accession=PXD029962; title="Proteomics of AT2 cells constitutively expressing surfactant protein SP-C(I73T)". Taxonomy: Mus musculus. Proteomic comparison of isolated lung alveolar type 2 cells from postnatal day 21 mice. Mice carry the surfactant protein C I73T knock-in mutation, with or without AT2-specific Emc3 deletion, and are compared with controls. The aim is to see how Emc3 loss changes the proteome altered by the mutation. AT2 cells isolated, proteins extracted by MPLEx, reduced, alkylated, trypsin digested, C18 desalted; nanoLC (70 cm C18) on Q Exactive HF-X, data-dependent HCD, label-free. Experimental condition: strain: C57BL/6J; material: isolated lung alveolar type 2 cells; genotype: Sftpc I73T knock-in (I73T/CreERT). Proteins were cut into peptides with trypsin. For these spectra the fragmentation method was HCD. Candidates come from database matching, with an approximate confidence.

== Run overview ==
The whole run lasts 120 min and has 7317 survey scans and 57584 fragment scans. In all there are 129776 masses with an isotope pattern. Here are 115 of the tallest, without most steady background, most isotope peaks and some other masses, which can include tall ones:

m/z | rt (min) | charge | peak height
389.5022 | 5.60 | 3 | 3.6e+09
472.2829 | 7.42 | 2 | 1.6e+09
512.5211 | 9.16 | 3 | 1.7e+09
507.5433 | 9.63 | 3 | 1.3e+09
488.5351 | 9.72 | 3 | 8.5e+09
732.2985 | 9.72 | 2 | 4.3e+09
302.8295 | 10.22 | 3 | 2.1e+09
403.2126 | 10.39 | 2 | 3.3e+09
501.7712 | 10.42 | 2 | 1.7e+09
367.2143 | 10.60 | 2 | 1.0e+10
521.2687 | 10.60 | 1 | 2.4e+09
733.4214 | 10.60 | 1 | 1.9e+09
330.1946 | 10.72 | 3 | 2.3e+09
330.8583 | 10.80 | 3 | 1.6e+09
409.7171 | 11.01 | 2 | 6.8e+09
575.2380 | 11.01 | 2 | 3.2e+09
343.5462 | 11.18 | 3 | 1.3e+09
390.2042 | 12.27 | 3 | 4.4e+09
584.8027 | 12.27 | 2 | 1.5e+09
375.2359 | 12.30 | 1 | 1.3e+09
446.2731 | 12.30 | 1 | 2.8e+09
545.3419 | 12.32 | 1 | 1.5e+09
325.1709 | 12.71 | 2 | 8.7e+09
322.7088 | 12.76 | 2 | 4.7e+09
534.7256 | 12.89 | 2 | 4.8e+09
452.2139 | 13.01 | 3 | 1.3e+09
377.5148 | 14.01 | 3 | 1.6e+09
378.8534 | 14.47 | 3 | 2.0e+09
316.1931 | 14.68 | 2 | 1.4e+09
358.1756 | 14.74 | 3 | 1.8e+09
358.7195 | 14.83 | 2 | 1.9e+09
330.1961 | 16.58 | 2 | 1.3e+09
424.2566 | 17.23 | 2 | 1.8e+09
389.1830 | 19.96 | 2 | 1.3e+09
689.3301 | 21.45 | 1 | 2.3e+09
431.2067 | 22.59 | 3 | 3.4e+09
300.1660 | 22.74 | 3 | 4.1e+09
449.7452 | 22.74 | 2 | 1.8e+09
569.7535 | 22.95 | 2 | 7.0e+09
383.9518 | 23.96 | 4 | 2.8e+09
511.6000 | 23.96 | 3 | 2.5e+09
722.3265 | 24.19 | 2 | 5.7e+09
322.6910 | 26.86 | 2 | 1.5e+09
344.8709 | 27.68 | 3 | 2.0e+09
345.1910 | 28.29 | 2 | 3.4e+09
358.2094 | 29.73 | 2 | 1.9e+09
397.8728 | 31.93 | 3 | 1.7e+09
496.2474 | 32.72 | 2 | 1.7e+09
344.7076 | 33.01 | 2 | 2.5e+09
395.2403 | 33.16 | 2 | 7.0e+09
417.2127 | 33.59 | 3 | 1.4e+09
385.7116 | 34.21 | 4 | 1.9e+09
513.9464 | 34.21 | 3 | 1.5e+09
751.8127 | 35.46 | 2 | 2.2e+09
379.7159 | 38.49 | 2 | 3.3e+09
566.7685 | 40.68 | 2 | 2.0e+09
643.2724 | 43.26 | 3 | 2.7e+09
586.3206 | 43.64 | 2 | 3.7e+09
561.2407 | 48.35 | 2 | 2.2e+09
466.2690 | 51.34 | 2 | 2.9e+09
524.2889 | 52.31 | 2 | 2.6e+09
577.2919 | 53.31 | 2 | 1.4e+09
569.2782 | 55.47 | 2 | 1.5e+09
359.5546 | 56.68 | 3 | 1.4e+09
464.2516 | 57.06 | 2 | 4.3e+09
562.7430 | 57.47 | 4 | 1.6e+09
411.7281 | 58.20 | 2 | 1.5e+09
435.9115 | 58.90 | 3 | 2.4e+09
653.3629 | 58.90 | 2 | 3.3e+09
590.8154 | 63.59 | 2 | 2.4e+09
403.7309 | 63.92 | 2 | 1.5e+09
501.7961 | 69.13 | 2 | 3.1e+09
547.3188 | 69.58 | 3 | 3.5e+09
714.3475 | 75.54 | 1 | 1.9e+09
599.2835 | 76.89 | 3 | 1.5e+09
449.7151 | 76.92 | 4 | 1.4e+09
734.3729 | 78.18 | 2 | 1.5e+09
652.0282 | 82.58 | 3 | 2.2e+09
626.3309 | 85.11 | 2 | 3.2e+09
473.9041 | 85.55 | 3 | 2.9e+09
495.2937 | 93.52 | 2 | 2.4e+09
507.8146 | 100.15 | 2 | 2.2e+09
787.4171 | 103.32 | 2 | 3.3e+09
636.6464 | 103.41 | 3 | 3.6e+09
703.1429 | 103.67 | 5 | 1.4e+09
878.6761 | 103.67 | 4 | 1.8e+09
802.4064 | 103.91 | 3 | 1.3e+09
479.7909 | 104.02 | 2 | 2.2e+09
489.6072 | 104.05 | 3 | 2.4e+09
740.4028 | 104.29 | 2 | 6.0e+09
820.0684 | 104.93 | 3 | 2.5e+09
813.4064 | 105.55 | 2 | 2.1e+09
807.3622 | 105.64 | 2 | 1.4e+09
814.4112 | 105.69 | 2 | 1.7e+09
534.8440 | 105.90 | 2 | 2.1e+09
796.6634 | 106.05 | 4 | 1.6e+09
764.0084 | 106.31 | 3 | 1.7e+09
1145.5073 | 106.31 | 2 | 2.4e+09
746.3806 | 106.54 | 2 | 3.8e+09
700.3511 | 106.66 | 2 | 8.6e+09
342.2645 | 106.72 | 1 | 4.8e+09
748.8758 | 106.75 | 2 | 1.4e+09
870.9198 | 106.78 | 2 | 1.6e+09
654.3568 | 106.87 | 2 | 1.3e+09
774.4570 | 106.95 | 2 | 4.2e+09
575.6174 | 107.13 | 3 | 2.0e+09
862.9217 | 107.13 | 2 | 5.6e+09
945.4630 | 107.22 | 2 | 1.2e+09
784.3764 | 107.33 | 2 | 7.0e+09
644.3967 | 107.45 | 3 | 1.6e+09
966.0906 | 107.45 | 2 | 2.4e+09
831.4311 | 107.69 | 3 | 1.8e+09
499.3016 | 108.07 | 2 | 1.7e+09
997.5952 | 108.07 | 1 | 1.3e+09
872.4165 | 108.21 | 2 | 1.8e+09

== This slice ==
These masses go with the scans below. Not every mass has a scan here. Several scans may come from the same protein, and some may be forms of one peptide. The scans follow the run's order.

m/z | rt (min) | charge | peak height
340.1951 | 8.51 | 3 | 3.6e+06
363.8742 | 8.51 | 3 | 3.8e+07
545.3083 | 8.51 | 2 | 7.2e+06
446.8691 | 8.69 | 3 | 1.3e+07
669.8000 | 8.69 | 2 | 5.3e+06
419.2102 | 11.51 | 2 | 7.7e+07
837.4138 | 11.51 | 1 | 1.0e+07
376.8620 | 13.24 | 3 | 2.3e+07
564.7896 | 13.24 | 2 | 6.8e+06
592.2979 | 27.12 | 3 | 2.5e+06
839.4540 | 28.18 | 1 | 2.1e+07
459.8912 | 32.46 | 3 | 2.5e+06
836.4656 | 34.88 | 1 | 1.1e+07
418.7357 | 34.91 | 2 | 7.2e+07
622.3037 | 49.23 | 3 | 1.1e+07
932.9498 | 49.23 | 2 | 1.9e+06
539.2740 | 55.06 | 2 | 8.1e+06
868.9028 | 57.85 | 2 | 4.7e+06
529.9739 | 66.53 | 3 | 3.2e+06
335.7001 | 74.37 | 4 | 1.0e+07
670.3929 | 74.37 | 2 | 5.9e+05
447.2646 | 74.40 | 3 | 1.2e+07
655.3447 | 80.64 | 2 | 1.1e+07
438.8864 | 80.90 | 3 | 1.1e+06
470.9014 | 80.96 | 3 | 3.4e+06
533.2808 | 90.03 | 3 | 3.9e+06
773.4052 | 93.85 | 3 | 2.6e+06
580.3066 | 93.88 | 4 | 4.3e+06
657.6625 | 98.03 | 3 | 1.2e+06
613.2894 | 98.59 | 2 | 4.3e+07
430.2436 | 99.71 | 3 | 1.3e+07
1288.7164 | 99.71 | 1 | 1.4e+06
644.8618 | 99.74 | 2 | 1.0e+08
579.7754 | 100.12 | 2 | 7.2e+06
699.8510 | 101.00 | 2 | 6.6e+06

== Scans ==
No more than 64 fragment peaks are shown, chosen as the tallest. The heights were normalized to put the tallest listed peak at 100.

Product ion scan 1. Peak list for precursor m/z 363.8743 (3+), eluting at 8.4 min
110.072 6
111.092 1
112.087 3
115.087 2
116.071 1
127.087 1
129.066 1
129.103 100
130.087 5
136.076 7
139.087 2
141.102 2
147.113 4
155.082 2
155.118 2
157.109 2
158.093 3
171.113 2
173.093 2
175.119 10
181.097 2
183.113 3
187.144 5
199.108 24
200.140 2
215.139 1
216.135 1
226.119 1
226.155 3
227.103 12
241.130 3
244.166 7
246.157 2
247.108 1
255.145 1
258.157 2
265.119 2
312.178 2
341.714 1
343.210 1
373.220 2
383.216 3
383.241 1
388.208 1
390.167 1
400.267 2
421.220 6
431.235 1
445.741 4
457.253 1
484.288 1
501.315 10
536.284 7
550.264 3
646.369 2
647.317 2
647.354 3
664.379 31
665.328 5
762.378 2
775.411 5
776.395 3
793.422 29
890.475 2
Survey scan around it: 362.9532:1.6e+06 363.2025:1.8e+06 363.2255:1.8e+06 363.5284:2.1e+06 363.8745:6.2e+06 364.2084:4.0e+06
Ranking:
1. AKPEYTRPK	almost certain
Protein: Calcium-activated chloride channel regulator 1 (Clca1, Q9D7Z6)
Peak assignments:
112.09 Imm-R-NH3
129.10 y1-H2O
130.09 y1-NH3
136.08 Imm-Y
147.11 y1
183.11 b2-NH3
200.14 b2
226.16 y2-H2O
244.17 y2
383.24 y3-NH3
388.21 y6-H2O 2+
390.17 int PEY
400.27 y3
421.22 int YTR
445.74 y7 2+
484.29 y4-NH3
501.32 y4
550.26 int EYTR
646.37 y5-H2O
647.32 int PEYTR
647.35 y5-NH3
664.38 y5
775.41 y6-H2O
776.40 y6-NH3
793.42 y6
890.48 y7

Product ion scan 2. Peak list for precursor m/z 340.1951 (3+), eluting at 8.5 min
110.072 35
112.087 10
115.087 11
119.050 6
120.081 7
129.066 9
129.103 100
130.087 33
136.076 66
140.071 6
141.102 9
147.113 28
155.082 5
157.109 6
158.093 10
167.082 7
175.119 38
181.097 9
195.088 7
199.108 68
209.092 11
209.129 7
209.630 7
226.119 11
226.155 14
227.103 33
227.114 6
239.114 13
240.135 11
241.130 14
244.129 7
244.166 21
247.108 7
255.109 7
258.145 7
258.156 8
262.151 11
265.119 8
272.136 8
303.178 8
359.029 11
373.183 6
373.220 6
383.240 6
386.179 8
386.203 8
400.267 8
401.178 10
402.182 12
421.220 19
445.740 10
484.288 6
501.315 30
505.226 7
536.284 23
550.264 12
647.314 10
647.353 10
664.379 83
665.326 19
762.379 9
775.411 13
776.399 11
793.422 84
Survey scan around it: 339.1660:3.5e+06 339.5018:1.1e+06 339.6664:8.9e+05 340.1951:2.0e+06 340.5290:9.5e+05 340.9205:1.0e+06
Compared with scan 1, this peptide measures about 71.04 Da lighter. The two peak together, so the shorter may have broken off the longer in the ion source. Recurring here: scan 1's y1, y2, y3, y4, y5, y6 and y7 2+.
Ranking:
1. KPEYTRPK	almost certain
Protein: Calcium-activated chloride channel regulator 1 (Clca1, Q9D7Z6)
Peak assignments:
112.09 Imm-R-NH3
129.10 y1-H2O
130.09 y1-NH3
136.08 Imm-Y
147.11 y1
209.13 b2-NH3
226.16 b2
244.17 y2
383.24 y3-NH3
400.27 y3
421.22 int YTR
445.74 y7 2+
484.29 y4-NH3
501.32 y4
550.26 int EYTR
647.31 int PEYTR
647.35 y5-NH3
664.38 y5
775.41 b6
776.40 y6-NH3
793.42 y6

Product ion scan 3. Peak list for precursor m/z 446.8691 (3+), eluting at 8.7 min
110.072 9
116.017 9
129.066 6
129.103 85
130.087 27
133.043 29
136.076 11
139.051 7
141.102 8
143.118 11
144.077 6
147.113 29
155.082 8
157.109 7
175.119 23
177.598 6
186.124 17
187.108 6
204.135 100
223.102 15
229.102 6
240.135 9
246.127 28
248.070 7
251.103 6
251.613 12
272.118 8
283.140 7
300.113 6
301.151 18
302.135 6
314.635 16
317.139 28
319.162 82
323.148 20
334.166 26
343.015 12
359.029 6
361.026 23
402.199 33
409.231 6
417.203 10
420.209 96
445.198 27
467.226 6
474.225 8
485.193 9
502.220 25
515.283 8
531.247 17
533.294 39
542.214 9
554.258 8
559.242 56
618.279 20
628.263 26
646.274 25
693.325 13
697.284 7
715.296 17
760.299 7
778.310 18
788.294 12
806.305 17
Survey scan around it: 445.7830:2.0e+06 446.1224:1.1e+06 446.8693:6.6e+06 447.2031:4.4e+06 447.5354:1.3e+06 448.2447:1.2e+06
Ranking:
1. RC[+57.0215]QGGSC[+57.0215]ITN[+0.9840]GK	almost certain
Protein: Calcium-activated chloride channel regulator 1 (Clca1, Q9D7Z6)
Peak assignments:
129.10 y1-H2O
130.09 y1-NH3
133.04 Imm-C(cam)
147.11 y1
186.12 y2-H2O
187.11 y2-NH3
204.14 y2
223.10 b3 2+
248.07 int SC[+57.0215]
251.61 b4 2+
300.11 b2-NH3
301.15 y3-H2O
302.14 y3-NH3
314.64 b6-H2O 2+
317.14 b2
319.16 y3
402.20 y4-H2O
417.20 a3
420.21 y4
445.20 b3
474.23 a4
485.19 b4-NH3
502.22 b4
515.28 y5-H2O
531.25 a5
533.29 y5
542.21 b5-NH3
559.24 b5
618.28 a6
628.26 b6-H2O
646.27 b6
693.33 y6
778.31 a7
788.29 b7-H2O
806.31 b7

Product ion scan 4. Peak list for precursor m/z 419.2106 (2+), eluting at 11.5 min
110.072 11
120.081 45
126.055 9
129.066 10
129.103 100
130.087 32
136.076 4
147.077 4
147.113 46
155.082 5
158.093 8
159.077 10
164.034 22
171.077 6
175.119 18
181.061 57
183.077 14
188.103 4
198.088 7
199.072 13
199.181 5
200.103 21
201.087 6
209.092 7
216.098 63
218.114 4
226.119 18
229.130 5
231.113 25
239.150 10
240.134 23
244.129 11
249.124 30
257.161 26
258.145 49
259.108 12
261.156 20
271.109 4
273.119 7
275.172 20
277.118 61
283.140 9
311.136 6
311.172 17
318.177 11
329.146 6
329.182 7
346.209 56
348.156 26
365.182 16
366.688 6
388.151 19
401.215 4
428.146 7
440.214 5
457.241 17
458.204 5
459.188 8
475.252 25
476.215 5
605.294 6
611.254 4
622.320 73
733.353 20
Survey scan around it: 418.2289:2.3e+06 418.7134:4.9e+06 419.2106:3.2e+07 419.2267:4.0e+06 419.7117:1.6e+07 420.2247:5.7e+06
Ranking:
1. SQFEAQK	almost certain
Protein: Isocitrate dehydrogenase [NADP] cytoplasmic (Idh1, O88844)
Peak assignments:
120.08 Imm-F
129.10 y1-H2O
130.09 y1-NH3
147.11 y1
183.08 int EA-H2O
188.10 a2
198.09 b2-H2O
199.07 b2-NH3
200.10 int AQ
201.09 int EA
216.10 b2
249.12 int FE-CO
257.16 y2-H2O
258.15 y2-NH3
259.11 int FE-H2O
275.17 y2
277.12 int FE
311.14 int EAQ-H2O
329.15 int EAQ
329.18 y3-NH3
346.21 y3
348.16 int FEA
366.69 y6-H2O 2+
457.24 y4-H2O
475.25 y4
476.22 int QFEA
605.29 y5-NH3
622.32 y5
733.35 y6-NH3

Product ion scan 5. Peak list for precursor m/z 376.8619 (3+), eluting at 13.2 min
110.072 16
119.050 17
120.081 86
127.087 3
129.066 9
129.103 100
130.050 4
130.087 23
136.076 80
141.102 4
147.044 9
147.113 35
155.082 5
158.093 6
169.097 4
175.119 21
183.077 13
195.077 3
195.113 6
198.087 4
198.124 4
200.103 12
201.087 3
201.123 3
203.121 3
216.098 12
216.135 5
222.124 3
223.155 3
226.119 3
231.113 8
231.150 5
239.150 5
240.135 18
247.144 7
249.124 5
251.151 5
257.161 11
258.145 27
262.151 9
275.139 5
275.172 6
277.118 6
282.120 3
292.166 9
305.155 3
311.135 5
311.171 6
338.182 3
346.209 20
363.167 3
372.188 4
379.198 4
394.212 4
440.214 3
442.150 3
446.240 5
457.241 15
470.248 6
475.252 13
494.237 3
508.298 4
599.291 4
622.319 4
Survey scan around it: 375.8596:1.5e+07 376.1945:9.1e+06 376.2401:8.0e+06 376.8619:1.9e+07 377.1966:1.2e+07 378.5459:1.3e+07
Against scan 4, the neutral mass is about 291.16 Da heavier. Recurring here: scan 4's y1, y2, y3, y4 and y5.
Ranking:
1. YKSQFEAQK	almost certain
Protein: Isocitrate dehydrogenase [NADP] cytoplasmic (Idh1, O88844)
Peak assignments:
120.08 Imm-F
129.10 y1-H2O
130.09 y1-NH3
136.08 Imm-Y
147.11 y1
183.08 int EA-H2O
198.09 int SQ-H2O
198.12 int KS-H2O
200.10 int AQ
201.09 int EA
216.10 int SQ
216.14 int KS
249.12 int FE-CO
257.16 y2-H2O
258.15 y2-NH3
275.14 b2-NH3
275.17 y2
277.12 int FE
292.17 b2
346.21 y3
363.17 int SQF
379.20 b3
457.24 y4-H2O
475.25 y4
622.32 y5

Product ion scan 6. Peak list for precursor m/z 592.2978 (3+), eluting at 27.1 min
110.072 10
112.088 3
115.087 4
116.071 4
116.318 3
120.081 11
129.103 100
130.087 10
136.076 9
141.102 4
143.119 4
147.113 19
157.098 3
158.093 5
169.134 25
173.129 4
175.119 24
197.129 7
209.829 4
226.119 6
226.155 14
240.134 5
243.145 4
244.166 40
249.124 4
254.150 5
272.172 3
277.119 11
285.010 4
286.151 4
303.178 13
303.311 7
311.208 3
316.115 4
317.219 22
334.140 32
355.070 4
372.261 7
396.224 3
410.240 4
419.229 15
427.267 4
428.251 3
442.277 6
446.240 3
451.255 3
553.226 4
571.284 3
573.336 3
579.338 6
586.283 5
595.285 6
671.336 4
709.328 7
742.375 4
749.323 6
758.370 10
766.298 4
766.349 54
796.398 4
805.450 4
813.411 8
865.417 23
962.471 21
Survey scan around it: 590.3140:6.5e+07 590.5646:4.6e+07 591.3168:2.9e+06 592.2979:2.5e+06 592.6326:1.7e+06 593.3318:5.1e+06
Ranking:
1. LNKADEAAPVGNYEQR	almost certain
Protein: Nephrocystin-1 (Nphp1, Q9QY53)
Peak assignments:
112.09 Imm-R-NH3
136.08 Imm-Y
158.09 y1-NH3
175.12 y1
240.13 int AAP
254.15 int PVG
286.15 y2-NH3
303.18 y2
316.12 int ADE
410.24 b4-NH3
427.27 b4
595.29 y4
671.34 b6
709.33 y5
742.38 b7
749.32 y6-NH3
766.35 y6
813.41 b8
865.42 y7
962.47 y8

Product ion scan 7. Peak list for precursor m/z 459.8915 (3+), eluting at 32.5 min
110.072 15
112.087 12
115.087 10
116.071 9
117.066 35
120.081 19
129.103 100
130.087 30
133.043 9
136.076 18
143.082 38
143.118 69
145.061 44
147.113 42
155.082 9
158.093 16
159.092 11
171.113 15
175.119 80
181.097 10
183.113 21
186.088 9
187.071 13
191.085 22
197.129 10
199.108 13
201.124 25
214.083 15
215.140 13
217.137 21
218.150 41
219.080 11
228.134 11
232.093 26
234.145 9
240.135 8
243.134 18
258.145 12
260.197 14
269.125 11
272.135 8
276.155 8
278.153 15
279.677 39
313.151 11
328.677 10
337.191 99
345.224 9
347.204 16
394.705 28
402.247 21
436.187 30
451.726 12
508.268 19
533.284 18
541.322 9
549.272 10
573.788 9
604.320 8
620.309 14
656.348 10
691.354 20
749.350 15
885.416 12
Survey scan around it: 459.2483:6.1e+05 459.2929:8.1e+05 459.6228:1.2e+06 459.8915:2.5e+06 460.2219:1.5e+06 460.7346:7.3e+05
Ranking:
1. SGSMLNDDRLNR	almost certain
Protein: Calcium-activated chloride channel regulator 1 (Clca1, Q9D7Z6)
Peak assignments:
112.09 Imm-R-NH3
117.07 a2
145.06 b2
158.09 y1-NH3
175.12 y1
214.08 b3-H2O
232.09 b3
272.14 y2-NH3
279.68 y4 2+
328.68 y5-NH3 2+
337.19 y5 2+
394.71 y6 2+
402.25 y3
451.73 y7 2+
508.27 y8 2+
541.32 y4-NH3
573.79 y9 2+
656.35 y5-NH3
885.42 y7-NH3

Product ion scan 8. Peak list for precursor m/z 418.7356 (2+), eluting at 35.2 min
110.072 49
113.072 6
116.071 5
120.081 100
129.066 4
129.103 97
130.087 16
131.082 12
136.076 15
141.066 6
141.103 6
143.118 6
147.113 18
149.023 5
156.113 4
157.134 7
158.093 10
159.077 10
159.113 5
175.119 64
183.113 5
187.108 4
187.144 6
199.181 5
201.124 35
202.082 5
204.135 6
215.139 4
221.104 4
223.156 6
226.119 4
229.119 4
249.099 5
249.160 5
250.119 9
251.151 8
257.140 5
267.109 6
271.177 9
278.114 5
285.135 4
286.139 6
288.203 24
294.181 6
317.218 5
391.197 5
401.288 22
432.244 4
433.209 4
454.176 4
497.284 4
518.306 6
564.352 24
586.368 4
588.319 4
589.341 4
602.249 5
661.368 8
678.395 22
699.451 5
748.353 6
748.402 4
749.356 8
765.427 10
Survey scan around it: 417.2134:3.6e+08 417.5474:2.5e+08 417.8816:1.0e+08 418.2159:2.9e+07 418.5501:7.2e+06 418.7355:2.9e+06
Ranking:
1. ASNYIIR	almost certain
Protein: Calcium-activated chloride channel regulator 1 (Clca1, Q9D7Z6)
Peak assignments:
131.08 a2
136.08 Imm-Y
141.07 b2-H2O
158.09 y1-NH3
159.08 b2
175.12 y1
271.18 y2-NH3
288.20 y2
391.20 int NYI
401.29 y3
564.35 y4
661.37 y5-NH3
678.40 y5
748.40 y6-NH3
765.43 y6

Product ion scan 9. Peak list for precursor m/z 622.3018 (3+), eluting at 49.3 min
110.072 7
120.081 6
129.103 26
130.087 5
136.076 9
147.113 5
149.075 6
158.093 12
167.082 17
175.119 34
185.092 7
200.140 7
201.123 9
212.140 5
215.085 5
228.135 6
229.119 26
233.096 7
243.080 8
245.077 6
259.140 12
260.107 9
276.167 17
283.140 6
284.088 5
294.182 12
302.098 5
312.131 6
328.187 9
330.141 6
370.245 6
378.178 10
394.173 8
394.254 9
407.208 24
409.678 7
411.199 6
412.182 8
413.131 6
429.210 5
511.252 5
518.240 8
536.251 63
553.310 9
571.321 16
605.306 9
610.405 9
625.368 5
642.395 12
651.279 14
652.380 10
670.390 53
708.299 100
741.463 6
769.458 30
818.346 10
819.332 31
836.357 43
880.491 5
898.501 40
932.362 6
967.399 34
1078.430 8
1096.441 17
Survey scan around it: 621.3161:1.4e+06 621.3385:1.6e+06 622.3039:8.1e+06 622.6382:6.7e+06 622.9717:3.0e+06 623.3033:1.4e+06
Ranking:
1. KIQGGSVVEMQGDEMTR	almost certain
Protein: Isocitrate dehydrogenase [NADP] cytoplasmic (Idh1, O88844)
Peak assignments:
158.09 y1-NH3
175.12 y1
201.12 int VE-CO
215.09 int MT-H2O
229.12 int VE
233.10 int MT
245.08 int DE
259.14 y2-NH3
260.11 int MQ
276.17 y2
284.09 int GDE-H2O
302.10 int GDE
328.19 int VVE
330.14 int QGGS
370.25 b3
407.21 y3
409.68 y7-H2O 2+
518.24 y4-H2O
536.25 y4
553.31 b6-H2O
571.32 b6
642.40 a7
651.28 y5
652.38 b7-H2O
670.39 b7
708.30 y6
741.46 a8
769.46 b8
818.35 y7-H2O
819.33 y7-NH3
836.36 y7
880.49 b9-H2O
898.50 b9
967.40 y8
1078.43 y9-H2O
1096.44 y9

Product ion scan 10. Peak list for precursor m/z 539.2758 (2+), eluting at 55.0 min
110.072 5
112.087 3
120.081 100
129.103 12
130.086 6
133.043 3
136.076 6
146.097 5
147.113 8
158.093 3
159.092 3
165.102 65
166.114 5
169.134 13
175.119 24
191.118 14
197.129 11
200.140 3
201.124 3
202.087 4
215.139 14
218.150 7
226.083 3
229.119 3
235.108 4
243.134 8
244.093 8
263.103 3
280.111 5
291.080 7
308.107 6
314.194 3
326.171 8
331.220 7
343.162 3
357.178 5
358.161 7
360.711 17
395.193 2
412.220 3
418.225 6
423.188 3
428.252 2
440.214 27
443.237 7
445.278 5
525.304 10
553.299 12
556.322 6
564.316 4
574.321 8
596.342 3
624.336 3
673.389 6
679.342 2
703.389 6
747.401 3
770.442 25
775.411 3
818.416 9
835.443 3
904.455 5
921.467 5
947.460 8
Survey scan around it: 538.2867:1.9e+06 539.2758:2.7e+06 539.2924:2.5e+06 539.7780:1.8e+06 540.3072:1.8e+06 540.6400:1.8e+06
Ranking:
1. FC[+57.0215]PVENIAK	almost certain
Protein: Mitochondrial-processing peptidase subunit alpha (Pmpca, Q9DC61)
Peak assignments:
120.08 Imm-F
129.10 y1-H2O
130.09 y1-NH3
133.04 Imm-C(cam)
147.11 y1
200.14 y2-H2O
201.12 y2-NH3
218.15 y2
280.11 a2
308.11 b2
326.17 int PVE
343.16 int VEN
357.18 int ENI
428.25 y4-NH3
440.21 int PVEN
445.28 y4
553.30 int PVENI
574.32 y5
624.34 int PVENIA
673.39 y6
770.44 y7

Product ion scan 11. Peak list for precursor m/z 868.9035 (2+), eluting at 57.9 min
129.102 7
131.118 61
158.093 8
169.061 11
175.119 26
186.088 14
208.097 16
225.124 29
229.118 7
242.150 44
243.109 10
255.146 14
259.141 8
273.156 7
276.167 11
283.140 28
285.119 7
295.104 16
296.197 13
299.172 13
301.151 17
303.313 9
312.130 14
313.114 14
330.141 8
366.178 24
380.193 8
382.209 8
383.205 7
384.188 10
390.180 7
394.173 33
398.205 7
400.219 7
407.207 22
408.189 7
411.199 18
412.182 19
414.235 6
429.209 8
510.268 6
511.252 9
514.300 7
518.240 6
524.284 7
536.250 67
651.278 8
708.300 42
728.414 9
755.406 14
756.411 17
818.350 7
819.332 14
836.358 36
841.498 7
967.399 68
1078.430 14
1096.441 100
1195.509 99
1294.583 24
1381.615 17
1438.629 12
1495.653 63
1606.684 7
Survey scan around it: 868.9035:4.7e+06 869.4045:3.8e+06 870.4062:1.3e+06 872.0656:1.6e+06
Against scan 9, the neutral mass is about 128.09 Da lighter. Shared peaks include that scan's y2, y3, y4, y5, y6, y7, y8 and y9. Moved by the same mass: scan 9's b3 to 242.15 (b2 here).
Ranking:
1. IQGGSVVEMQGDEMTR	almost certain
Protein: Isocitrate dehydrogenase [NADP] cytoplasmic (Idh1, O88844)
Peak assignments:
158.09 y1-NH3
175.12 y1
186.09 int QG
225.12 b2-NH3
229.12 int VE
242.15 b2
243.11 int QGG
259.14 y2-NH3
276.17 y2
299.17 b3
301.15 int GGSV
330.14 int QGGS
390.18 y3-NH3
407.21 y3
518.24 y4-H2O
524.28 b6-H2O
536.25 y4
651.28 y5
708.30 y6
818.35 y7-H2O
819.33 y7-NH3
836.36 y7
967.40 y8
1078.43 y9-H2O
1096.44 y9
1195.51 y10
1294.58 y11
1381.62 y12
1438.63 y13
1495.65 y14
1606.68 y15-NH3

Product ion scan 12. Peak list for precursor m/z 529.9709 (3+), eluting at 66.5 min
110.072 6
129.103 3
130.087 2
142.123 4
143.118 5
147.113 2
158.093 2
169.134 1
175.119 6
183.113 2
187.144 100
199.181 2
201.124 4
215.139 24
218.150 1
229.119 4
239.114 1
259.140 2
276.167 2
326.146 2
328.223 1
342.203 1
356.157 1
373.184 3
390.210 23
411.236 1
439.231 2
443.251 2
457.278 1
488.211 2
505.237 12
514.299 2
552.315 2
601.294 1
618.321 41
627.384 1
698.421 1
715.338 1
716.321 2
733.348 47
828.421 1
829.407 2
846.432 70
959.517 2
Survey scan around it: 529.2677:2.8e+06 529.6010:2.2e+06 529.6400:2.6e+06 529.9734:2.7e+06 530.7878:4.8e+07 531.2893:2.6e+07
Ranking:
1. [-17.0265]-QSGAIIHTVALGPAAAK	highly likely
Protein: Calcium-activated chloride channel regulator 1 (Clca1, Q9D7Z6)
Peak assignments:
110.07 Imm-H
129.10 y1-H2O
130.09 y1-NH3
147.11 y1
201.12 y2-NH3
218.15 y2
457.28 y5
514.30 y6
627.38 y7
698.42 y8
Another precursor seems to contribute: TLLDIDNTR (2+, m/z 530.79): y1 175.12, b2 215.14, y2 276.17, b3 328.22, y3 390.21, b4 443.25, y4 505.24, y5 618.32, y6 733.35, y7 846.43, y8 959.52

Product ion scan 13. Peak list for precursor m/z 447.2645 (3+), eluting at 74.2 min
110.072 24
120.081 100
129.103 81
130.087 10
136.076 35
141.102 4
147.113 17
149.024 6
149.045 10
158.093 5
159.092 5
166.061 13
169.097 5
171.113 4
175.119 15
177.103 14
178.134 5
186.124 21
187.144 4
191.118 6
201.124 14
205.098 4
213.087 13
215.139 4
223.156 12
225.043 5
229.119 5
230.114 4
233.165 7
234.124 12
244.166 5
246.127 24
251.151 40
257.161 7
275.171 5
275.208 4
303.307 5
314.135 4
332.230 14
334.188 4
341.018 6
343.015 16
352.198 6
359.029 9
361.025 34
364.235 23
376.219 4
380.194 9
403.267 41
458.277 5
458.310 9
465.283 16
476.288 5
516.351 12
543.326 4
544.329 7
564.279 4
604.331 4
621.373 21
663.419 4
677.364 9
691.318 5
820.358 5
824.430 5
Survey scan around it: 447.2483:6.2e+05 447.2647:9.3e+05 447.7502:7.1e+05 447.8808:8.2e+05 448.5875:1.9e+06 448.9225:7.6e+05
Ranking:
1. IHLTPDFLAGKK	almost certain
Protein: Calcium-activated chloride channel regulator 1 (Clca1, Q9D7Z6)
Peak assignments:
110.07 Imm-H
120.08 Imm-F
129.10 y1-H2O
130.09 y1-NH3
147.11 y1
186.12 int GK
187.14 int LT-CO
213.09 int PD
215.14 int LT
223.16 a2
251.15 b2
257.16 int AGK
275.21 y2
314.14 int TPD
332.23 y3
334.19 int HLT-H2O
352.20 int HLT
364.24 b3
403.27 y4
465.28 b4
516.35 y5
544.33 b5-H2O
663.42 y6
677.36 b6
824.43 b7

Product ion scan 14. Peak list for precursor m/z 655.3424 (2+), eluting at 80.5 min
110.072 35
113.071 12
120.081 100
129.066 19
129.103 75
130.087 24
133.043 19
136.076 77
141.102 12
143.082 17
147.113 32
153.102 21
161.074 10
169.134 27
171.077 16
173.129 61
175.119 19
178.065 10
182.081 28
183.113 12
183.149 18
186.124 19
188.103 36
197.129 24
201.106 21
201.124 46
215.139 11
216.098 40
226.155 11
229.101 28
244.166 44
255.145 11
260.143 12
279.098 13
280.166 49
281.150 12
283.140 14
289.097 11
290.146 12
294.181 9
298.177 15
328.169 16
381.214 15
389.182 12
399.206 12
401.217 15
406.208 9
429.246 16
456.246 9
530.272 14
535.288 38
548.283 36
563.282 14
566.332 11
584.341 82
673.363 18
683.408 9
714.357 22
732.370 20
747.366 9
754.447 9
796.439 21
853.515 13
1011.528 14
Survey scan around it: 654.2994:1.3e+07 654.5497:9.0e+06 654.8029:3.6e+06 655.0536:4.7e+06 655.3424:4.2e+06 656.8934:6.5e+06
Ranking:
1. NTGKFPSPVTVY	almost certain
Protein: Calcium-activated chloride channel regulator 1 (Clca1, Q9D7Z6)
Peak assignments:
120.08 Imm-F
136.08 Imm-Y
182.08 y1
188.10 a2
216.10 b2
280.17 int PVT-H2O
281.15 y2
298.18 int PVT
381.21 int PSPV
401.22 b4
406.21 b8-H2O 2+
530.27 b5-H2O
548.28 b5
714.36 b7-H2O
732.37 b7
1011.53 b10-H2O

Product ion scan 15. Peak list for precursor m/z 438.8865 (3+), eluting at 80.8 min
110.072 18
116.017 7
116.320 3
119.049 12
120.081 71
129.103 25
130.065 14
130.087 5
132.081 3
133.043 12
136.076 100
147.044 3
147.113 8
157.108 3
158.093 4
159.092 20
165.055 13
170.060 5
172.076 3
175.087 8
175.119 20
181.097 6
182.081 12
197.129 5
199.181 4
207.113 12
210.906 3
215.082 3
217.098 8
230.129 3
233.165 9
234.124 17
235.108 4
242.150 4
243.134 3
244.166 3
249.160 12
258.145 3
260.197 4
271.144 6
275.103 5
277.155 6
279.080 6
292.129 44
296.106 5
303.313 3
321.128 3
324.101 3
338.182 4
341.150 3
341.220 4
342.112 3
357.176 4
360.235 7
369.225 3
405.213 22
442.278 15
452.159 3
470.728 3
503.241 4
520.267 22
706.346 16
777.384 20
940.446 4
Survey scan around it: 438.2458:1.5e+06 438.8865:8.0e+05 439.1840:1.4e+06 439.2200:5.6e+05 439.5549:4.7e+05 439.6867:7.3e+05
Ranking:
1. NFLYAWC[+57.0215]GKR	almost certain
Protein: ATP-dependent RNA helicase A (Dhx9, O70133)
Peak assignments:
120.08 Imm-F
133.04 Imm-C(cam)
136.08 Imm-Y
157.11 y1-H2O
158.09 y1-NH3
159.09 Imm-W
175.12 y1
207.11 int YA-CO
234.12 a2
235.11 int YA
249.16 int LY-CO
277.16 int LY
360.24 y3
470.73 y7 2+
503.24 y4-NH3
520.27 y4
706.35 y5
777.38 y6
940.45 y7

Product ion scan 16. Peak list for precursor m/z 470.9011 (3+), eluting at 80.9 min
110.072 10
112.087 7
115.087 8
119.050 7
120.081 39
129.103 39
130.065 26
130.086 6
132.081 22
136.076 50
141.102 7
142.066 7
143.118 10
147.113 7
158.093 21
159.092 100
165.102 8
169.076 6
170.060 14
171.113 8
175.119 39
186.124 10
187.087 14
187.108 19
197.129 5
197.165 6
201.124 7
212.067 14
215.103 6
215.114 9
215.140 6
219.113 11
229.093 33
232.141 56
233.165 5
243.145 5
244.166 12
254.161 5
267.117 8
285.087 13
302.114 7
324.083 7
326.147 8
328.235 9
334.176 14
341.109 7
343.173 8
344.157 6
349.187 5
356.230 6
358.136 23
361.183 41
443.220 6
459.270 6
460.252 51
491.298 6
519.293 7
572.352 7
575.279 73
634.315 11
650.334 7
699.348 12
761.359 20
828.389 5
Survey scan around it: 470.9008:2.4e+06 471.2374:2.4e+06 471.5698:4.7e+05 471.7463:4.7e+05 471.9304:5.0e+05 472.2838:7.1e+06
Ranking:
1. GKGIYMWDVEGR	almost certain
Protein: Ornithine aminotransferase, mitochondrial (Oat, P29758)
Peak assignments:
112.09 Imm-R-NH3
136.08 Imm-Y
143.12 int GI-CO
158.09 y1-NH3
159.09 Imm-W
171.11 int GI
175.12 y1
186.12 b2
187.11 int DV-CO
215.10 int DV
215.11 y2-NH3
232.14 y2
243.15 b3
302.11 int WD
328.24 a4
334.18 int GIY
343.17 y3-H2O
344.16 y3-NH3
356.23 b4
361.18 y3
460.25 y4
491.30 a5
519.29 b5
575.28 y5
650.33 b6
761.36 y6

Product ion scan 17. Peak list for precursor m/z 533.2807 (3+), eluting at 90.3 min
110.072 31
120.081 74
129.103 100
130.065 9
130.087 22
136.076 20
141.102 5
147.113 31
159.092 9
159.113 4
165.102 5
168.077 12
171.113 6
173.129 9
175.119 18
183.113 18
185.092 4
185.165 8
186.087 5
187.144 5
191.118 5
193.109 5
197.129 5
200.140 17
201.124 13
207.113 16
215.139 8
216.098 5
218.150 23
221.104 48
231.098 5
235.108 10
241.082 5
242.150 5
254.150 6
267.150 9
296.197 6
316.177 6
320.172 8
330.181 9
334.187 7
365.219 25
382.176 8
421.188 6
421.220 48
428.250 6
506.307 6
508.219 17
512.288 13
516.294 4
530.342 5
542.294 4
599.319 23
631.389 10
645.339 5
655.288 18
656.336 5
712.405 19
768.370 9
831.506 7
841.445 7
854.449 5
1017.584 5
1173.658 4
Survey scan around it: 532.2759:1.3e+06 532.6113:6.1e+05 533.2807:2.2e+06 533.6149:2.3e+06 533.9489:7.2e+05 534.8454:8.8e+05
Ranking:
1. AKLDNNTELSFFAK	almost certain
Protein: Isocitrate dehydrogenase [NADP] cytoplasmic (Idh1, O88844)
Peak assignments:
120.08 Imm-F
129.10 y1-H2O
130.09 y1-NH3
147.11 y1
183.11 y3 2+
200.14 b2
201.12 y2-NH3
207.11 int SF-CO
216.10 int NT
218.15 y2
231.10 int TE
235.11 int SF
296.20 b3-NH3
365.22 y3
382.18 int SFF
428.25 b4
512.29 y4
542.29 b5
599.32 y5
656.34 b6
712.41 y6
841.45 y7

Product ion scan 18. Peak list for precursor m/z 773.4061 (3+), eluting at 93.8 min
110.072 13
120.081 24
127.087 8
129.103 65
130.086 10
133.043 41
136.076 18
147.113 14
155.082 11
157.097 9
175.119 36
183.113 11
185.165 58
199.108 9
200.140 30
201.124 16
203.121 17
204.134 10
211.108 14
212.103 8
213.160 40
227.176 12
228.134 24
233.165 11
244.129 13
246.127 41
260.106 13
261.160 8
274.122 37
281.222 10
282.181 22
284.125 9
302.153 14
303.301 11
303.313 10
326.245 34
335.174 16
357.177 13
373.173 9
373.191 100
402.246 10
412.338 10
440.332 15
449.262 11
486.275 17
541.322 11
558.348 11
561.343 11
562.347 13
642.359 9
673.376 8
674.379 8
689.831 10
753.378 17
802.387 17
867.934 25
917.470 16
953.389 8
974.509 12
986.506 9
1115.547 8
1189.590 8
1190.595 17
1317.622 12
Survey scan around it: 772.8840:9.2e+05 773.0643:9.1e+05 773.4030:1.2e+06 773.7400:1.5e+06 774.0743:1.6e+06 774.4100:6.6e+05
Ranking:
1. IVC[+57.0215]LVLDKSGSMLNDDRLNR	highly likely
Protein: Calcium-activated chloride channel regulator 1 (Clca1, Q9D7Z6)
Peak assignments:
133.04 Imm-C(cam)
175.12 y1
185.17 a2
213.16 b2
326.25 int LVL
373.19 b3
402.25 y3
486.28 b4
541.32 y4-NH3
558.35 y4
673.38 y5
753.38 y13 2+
802.39 y14-NH3 2+

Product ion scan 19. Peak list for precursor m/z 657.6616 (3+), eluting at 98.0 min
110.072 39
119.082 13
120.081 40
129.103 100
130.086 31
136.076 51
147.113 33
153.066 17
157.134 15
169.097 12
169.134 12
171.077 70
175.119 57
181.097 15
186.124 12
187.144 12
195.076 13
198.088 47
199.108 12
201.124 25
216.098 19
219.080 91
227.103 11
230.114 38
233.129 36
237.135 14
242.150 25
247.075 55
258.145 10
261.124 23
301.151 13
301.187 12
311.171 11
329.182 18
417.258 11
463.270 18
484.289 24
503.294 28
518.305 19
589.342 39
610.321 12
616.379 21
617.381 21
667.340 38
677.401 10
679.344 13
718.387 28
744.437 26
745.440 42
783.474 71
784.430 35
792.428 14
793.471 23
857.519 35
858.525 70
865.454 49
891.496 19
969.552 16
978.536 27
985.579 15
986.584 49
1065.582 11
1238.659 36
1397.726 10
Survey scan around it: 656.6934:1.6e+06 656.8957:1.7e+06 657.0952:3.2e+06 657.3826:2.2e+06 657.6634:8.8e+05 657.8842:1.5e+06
Ranking:
1. DMVTQASPYLFEATGK[+57.0215]R	more likely than not
Protein: Calcium-activated chloride channel regulator 1 (Clca1, Q9D7Z6), if the peptide is right
Peak assignments:
120.08 Imm-F
136.08 Imm-Y
175.12 y1
219.08 a2
230.11 int ATG
247.08 b2
301.15 int TQA
311.17 int VTQ-H2O
329.18 int VTQ
417.26 y3
518.31 y4
589.34 y5
718.39 y6
865.45 y7
978.54 y8
1238.66 y10

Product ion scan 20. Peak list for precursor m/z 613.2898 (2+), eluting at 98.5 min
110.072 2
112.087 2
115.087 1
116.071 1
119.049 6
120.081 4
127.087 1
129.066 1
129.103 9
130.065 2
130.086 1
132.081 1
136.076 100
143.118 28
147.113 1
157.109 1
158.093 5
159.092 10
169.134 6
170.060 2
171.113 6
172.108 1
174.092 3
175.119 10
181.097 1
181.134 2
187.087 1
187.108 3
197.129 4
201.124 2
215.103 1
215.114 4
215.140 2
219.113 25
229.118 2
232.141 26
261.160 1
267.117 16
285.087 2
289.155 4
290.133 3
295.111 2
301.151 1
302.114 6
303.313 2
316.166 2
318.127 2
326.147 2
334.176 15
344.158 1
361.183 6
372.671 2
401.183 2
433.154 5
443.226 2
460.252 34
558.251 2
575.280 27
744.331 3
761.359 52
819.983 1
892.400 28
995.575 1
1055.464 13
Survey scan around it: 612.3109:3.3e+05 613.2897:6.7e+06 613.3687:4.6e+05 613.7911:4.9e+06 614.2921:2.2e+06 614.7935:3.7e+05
Relative to scan 16, the neutral mass is about 185.12 Da lighter. Shared peaks include that scan's y1, y2, y3, y4, y5 and y6. Moved by the same mass: scan 16's b4 to 171.11 (b2 here), b5 to 334.18 (b3 here).
Ranking:
1. GIYMWDVEGR	almost certain
Protein: Ornithine aminotransferase, mitochondrial (Oat, P29758)
Peak assignments:
112.09 Imm-R-NH3
136.08 Imm-Y
143.12 a2
157.11 y1-H2O
158.09 y1-NH3
159.09 Imm-W
171.11 b2
175.12 y1
187.11 int DV-CO
201.12 int VE-CO
215.10 int DV
215.11 y2-NH3
229.12 int VE
232.14 y2
267.12 int YM-CO
290.13 int MW-CO
295.11 int YM
302.11 int WD
316.17 b3-H2O
318.13 int MW
334.18 b3
344.16 y3-NH3
361.18 y3
372.67 y6-NH3 2+
401.18 int WDV
433.15 int MWD
443.23 y4-NH3
460.25 y4
558.25 y5-NH3
575.28 y5
744.33 y6-NH3
761.36 y6
892.40 y7
1055.46 y8

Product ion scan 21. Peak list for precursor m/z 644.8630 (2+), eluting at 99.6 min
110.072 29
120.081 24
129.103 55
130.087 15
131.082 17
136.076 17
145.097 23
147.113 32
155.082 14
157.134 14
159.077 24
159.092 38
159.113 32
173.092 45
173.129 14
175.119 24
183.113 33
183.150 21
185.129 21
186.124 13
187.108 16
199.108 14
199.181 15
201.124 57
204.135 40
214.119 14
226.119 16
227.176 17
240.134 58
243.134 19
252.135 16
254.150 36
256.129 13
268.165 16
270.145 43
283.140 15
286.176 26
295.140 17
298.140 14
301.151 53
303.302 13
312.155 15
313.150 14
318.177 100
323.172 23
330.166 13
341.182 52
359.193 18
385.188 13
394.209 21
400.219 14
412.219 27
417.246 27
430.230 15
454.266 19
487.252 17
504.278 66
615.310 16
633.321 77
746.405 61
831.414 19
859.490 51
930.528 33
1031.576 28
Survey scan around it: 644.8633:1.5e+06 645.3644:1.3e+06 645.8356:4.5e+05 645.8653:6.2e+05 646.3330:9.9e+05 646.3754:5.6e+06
Ranking:
1. ASVTALIESVNGK	almost certain
Protein: Calcium-activated chloride channel regulator 1 (Clca1, Q9D7Z6)
Peak assignments:
129.10 y1-H2O
130.09 y1-NH3
131.08 a2
145.10 int TA-CO
147.11 y1
155.08 int TA-H2O
157.13 int AL-CO
159.08 b2
173.09 int TA
173.13 int VT-CO
183.11 int VT-H2O
185.13 int AL
186.12 y2-H2O
187.11 y2-NH3
199.18 int LI-CO
201.12 int VT
204.14 y2
214.12 int VN
227.18 int LI
240.13 b3-H2O
243.13 int IE
268.17 int TAL-H2O
286.18 int TAL
301.15 y3-NH3
312.16 int IES-H2O
318.18 y3
330.17 int IES
341.18 b4-H2O
359.19 b4
400.22 y4-NH3
412.22 b5-H2O
417.25 y4
430.23 b5
487.25 y5-NH3
504.28 y5
615.31 y6-H2O
633.32 y6
746.41 y7
859.49 y8
930.53 y9
1031.58 y10

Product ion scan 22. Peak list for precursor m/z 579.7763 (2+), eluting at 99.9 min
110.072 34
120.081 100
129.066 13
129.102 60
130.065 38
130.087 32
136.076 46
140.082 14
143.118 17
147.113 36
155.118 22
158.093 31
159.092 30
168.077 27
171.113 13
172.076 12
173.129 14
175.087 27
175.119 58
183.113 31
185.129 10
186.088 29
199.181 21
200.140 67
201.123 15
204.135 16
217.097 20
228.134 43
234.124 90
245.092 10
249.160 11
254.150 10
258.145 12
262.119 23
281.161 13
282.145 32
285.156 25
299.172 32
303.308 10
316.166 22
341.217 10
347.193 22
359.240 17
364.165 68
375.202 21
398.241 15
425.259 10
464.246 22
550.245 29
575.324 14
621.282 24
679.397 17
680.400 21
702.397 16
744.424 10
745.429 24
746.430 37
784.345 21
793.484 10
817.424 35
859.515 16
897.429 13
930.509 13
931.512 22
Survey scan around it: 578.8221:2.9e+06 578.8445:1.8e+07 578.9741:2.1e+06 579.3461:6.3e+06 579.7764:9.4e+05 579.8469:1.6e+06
Relative to scan 15, this peptide measures about 156.10 Da lighter. Moved by the same mass: scan 15's y3 to 204.14 (y2 here), y4 to 364.17 (y3 here), y5 to 550.25 (y4 here), y6 to 621.28 (y5 here), y7 to 784.35 (y6 here).
Ranking:
1. NFLYAWC[+57.0215]GK	almost certain
Protein: ATP-dependent RNA helicase A (Dhx9, O70133)
Peak assignments:
120.08 Imm-F
129.10 y1-H2O
130.09 y1-NH3
136.08 Imm-Y
147.11 y1
159.09 Imm-W
204.14 y2
234.12 a2
245.09 b2-NH3
262.12 b2
364.17 y3
375.20 b3
550.25 y4
621.28 y5
784.35 y6
897.43 y7

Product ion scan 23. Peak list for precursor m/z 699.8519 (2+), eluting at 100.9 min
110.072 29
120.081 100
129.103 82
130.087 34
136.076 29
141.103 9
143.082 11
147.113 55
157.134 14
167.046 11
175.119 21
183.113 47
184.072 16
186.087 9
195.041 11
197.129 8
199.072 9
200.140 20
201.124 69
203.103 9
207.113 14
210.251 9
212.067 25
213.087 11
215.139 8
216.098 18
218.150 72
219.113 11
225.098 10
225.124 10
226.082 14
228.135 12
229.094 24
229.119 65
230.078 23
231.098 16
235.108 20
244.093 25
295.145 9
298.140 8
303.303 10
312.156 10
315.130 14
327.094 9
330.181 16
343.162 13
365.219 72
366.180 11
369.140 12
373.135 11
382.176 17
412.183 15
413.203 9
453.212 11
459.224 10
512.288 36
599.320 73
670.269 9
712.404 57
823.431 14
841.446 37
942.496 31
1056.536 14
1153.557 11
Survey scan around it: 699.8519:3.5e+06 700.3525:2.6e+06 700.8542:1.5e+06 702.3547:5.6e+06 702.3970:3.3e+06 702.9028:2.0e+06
Against scan 17, this peptide measures about 199.13 Da lighter. The peaks in common include that scan's y1, y2, y3, y4, y5, y6 and y7. Shifted by that mass: scan 17's b4 to 229.12 (b2 here), b5 to 343.16 (b3 here).
Ranking:
1. LDNNTELSFFAK	almost certain
Protein: Isocitrate dehydrogenase [NADP] cytoplasmic (Idh1, O88844)
Peak assignments:
120.08 Imm-F
129.10 y1-H2O
130.09 y1-NH3
147.11 y1
200.14 y2-H2O
201.12 a2
203.10 int TE-CO
207.11 int SF-CO
213.09 int TE-H2O
216.10 int NT
218.15 y2
219.11 int FA
229.09 int NN
229.12 b2
230.08 int DN
231.10 int TE
235.11 int SF
295.15 int FF
343.16 b3
365.22 y3
366.18 int FFA
382.18 int SFF
453.21 int SFFA
512.29 y4
599.32 y5
670.27 b6-NH3
712.40 y6
823.43 y7-H2O
841.45 y7
942.50 y8
1056.54 y9
1153.56 y10-NH3

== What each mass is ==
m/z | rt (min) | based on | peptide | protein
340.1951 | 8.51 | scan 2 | KPEYTRPK | Clca1
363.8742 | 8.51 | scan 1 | AKPEYTRPK | Clca1
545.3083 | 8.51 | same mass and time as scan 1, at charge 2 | AKPEYTRPK | Clca1
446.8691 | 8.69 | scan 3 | RC[+57.0215]QGGSC[+57.0215]ITN[+0.9840]GK | Clca1
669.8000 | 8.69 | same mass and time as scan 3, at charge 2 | RC[+57.0215]QGGSC[+57.0215]ITN[+0.9840]GK | Clca1
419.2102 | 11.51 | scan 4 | SQFEAQK | Idh1
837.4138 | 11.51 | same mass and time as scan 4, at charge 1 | SQFEAQK | Idh1
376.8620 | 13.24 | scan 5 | YKSQFEAQK | Idh1
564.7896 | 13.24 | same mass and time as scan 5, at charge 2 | YKSQFEAQK | Idh1
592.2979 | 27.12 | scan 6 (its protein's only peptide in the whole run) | LNKADEAAPVGNYEQR | Nphp1 (rests on one peptide)
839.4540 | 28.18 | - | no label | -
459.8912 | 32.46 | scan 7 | SGSMLNDDRLNR | Clca1
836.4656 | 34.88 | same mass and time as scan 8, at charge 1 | ASNYIIR | Clca1
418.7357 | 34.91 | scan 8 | ASNYIIR | Clca1
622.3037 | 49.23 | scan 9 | KIQGGSVVEMQGDEMTR | Idh1
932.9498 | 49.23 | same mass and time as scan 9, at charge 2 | KIQGGSVVEMQGDEMTR | Idh1
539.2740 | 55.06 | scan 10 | FC[+57.0215]PVENIAK | Pmpca
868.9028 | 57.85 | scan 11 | IQGGSVVEMQGDEMTR | Idh1
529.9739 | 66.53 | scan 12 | [-17.0265]-QSGAIIHTVALGPAAAK | Clca1
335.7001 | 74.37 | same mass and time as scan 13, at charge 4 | IHLTPDFLAGKK | Clca1
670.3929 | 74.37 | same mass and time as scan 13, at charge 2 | IHLTPDFLAGKK | Clca1
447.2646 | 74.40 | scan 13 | IHLTPDFLAGKK | Clca1
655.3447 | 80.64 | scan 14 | NTGKFPSPVTVY | Clca1
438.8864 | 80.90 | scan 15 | NFLYAWC[+57.0215]GKR | Dhx9
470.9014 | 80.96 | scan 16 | GKGIYMWDVEGR | Oat
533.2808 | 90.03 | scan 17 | AKLDNNTELSFFAK | Idh1
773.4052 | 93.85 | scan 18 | IVC[+57.0215]LVLDKSGSMLNDDRLNR | Clca1
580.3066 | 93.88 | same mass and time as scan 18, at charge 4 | IVC[+57.0215]LVLDKSGSMLNDDRLNR | Clca1
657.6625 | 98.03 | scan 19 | DMVTQASPYLFEATGK[+57.0215]R (uncertain) | Clca1, if the peptide is right
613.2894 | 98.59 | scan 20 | GIYMWDVEGR | Oat
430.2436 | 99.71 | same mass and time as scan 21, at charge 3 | ASVTALIESVNGK | Clca1
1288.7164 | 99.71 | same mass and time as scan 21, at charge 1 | ASVTALIESVNGK | Clca1
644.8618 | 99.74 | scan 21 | ASVTALIESVNGK | Clca1
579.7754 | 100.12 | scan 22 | NFLYAWC[+57.0215]GK | Dhx9
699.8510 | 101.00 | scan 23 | LDNNTELSFFAK | Idh1

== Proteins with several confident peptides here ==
- Scans 1, 2, 3, 7, 8, 12, 13, 14, 18 and 21: 10 peptides of Calcium-activated chloride channel regulator 1 (Clca1, Q9D7Z6). These scans cover residues 87-95, 132-143, 199-210, 307-326, 428-444, 601-612, 625-637 and 785-791 of its 913 residues. Scan 19 may belong here too.
- Scans 4, 5, 9, 11, 17 and 23: 6 peptides of Isocitrate dehydrogenase [NADP] cytoplasmic (Idh1, O88844). These scans cover residues 4-20, 235-243 and 344-357 of its 414 residues.
- Scans 15 and 22: 2 peptides of ATP-dependent RNA helicase A (Dhx9, O70133). These scans cover residues 6-15 of its 1380 residues.
- Scans 16 and 20: 2 peptides of Ornithine aminotransferase, mitochondrial (Oat, P29758). These scans cover residues 65-76 of its 439 residues.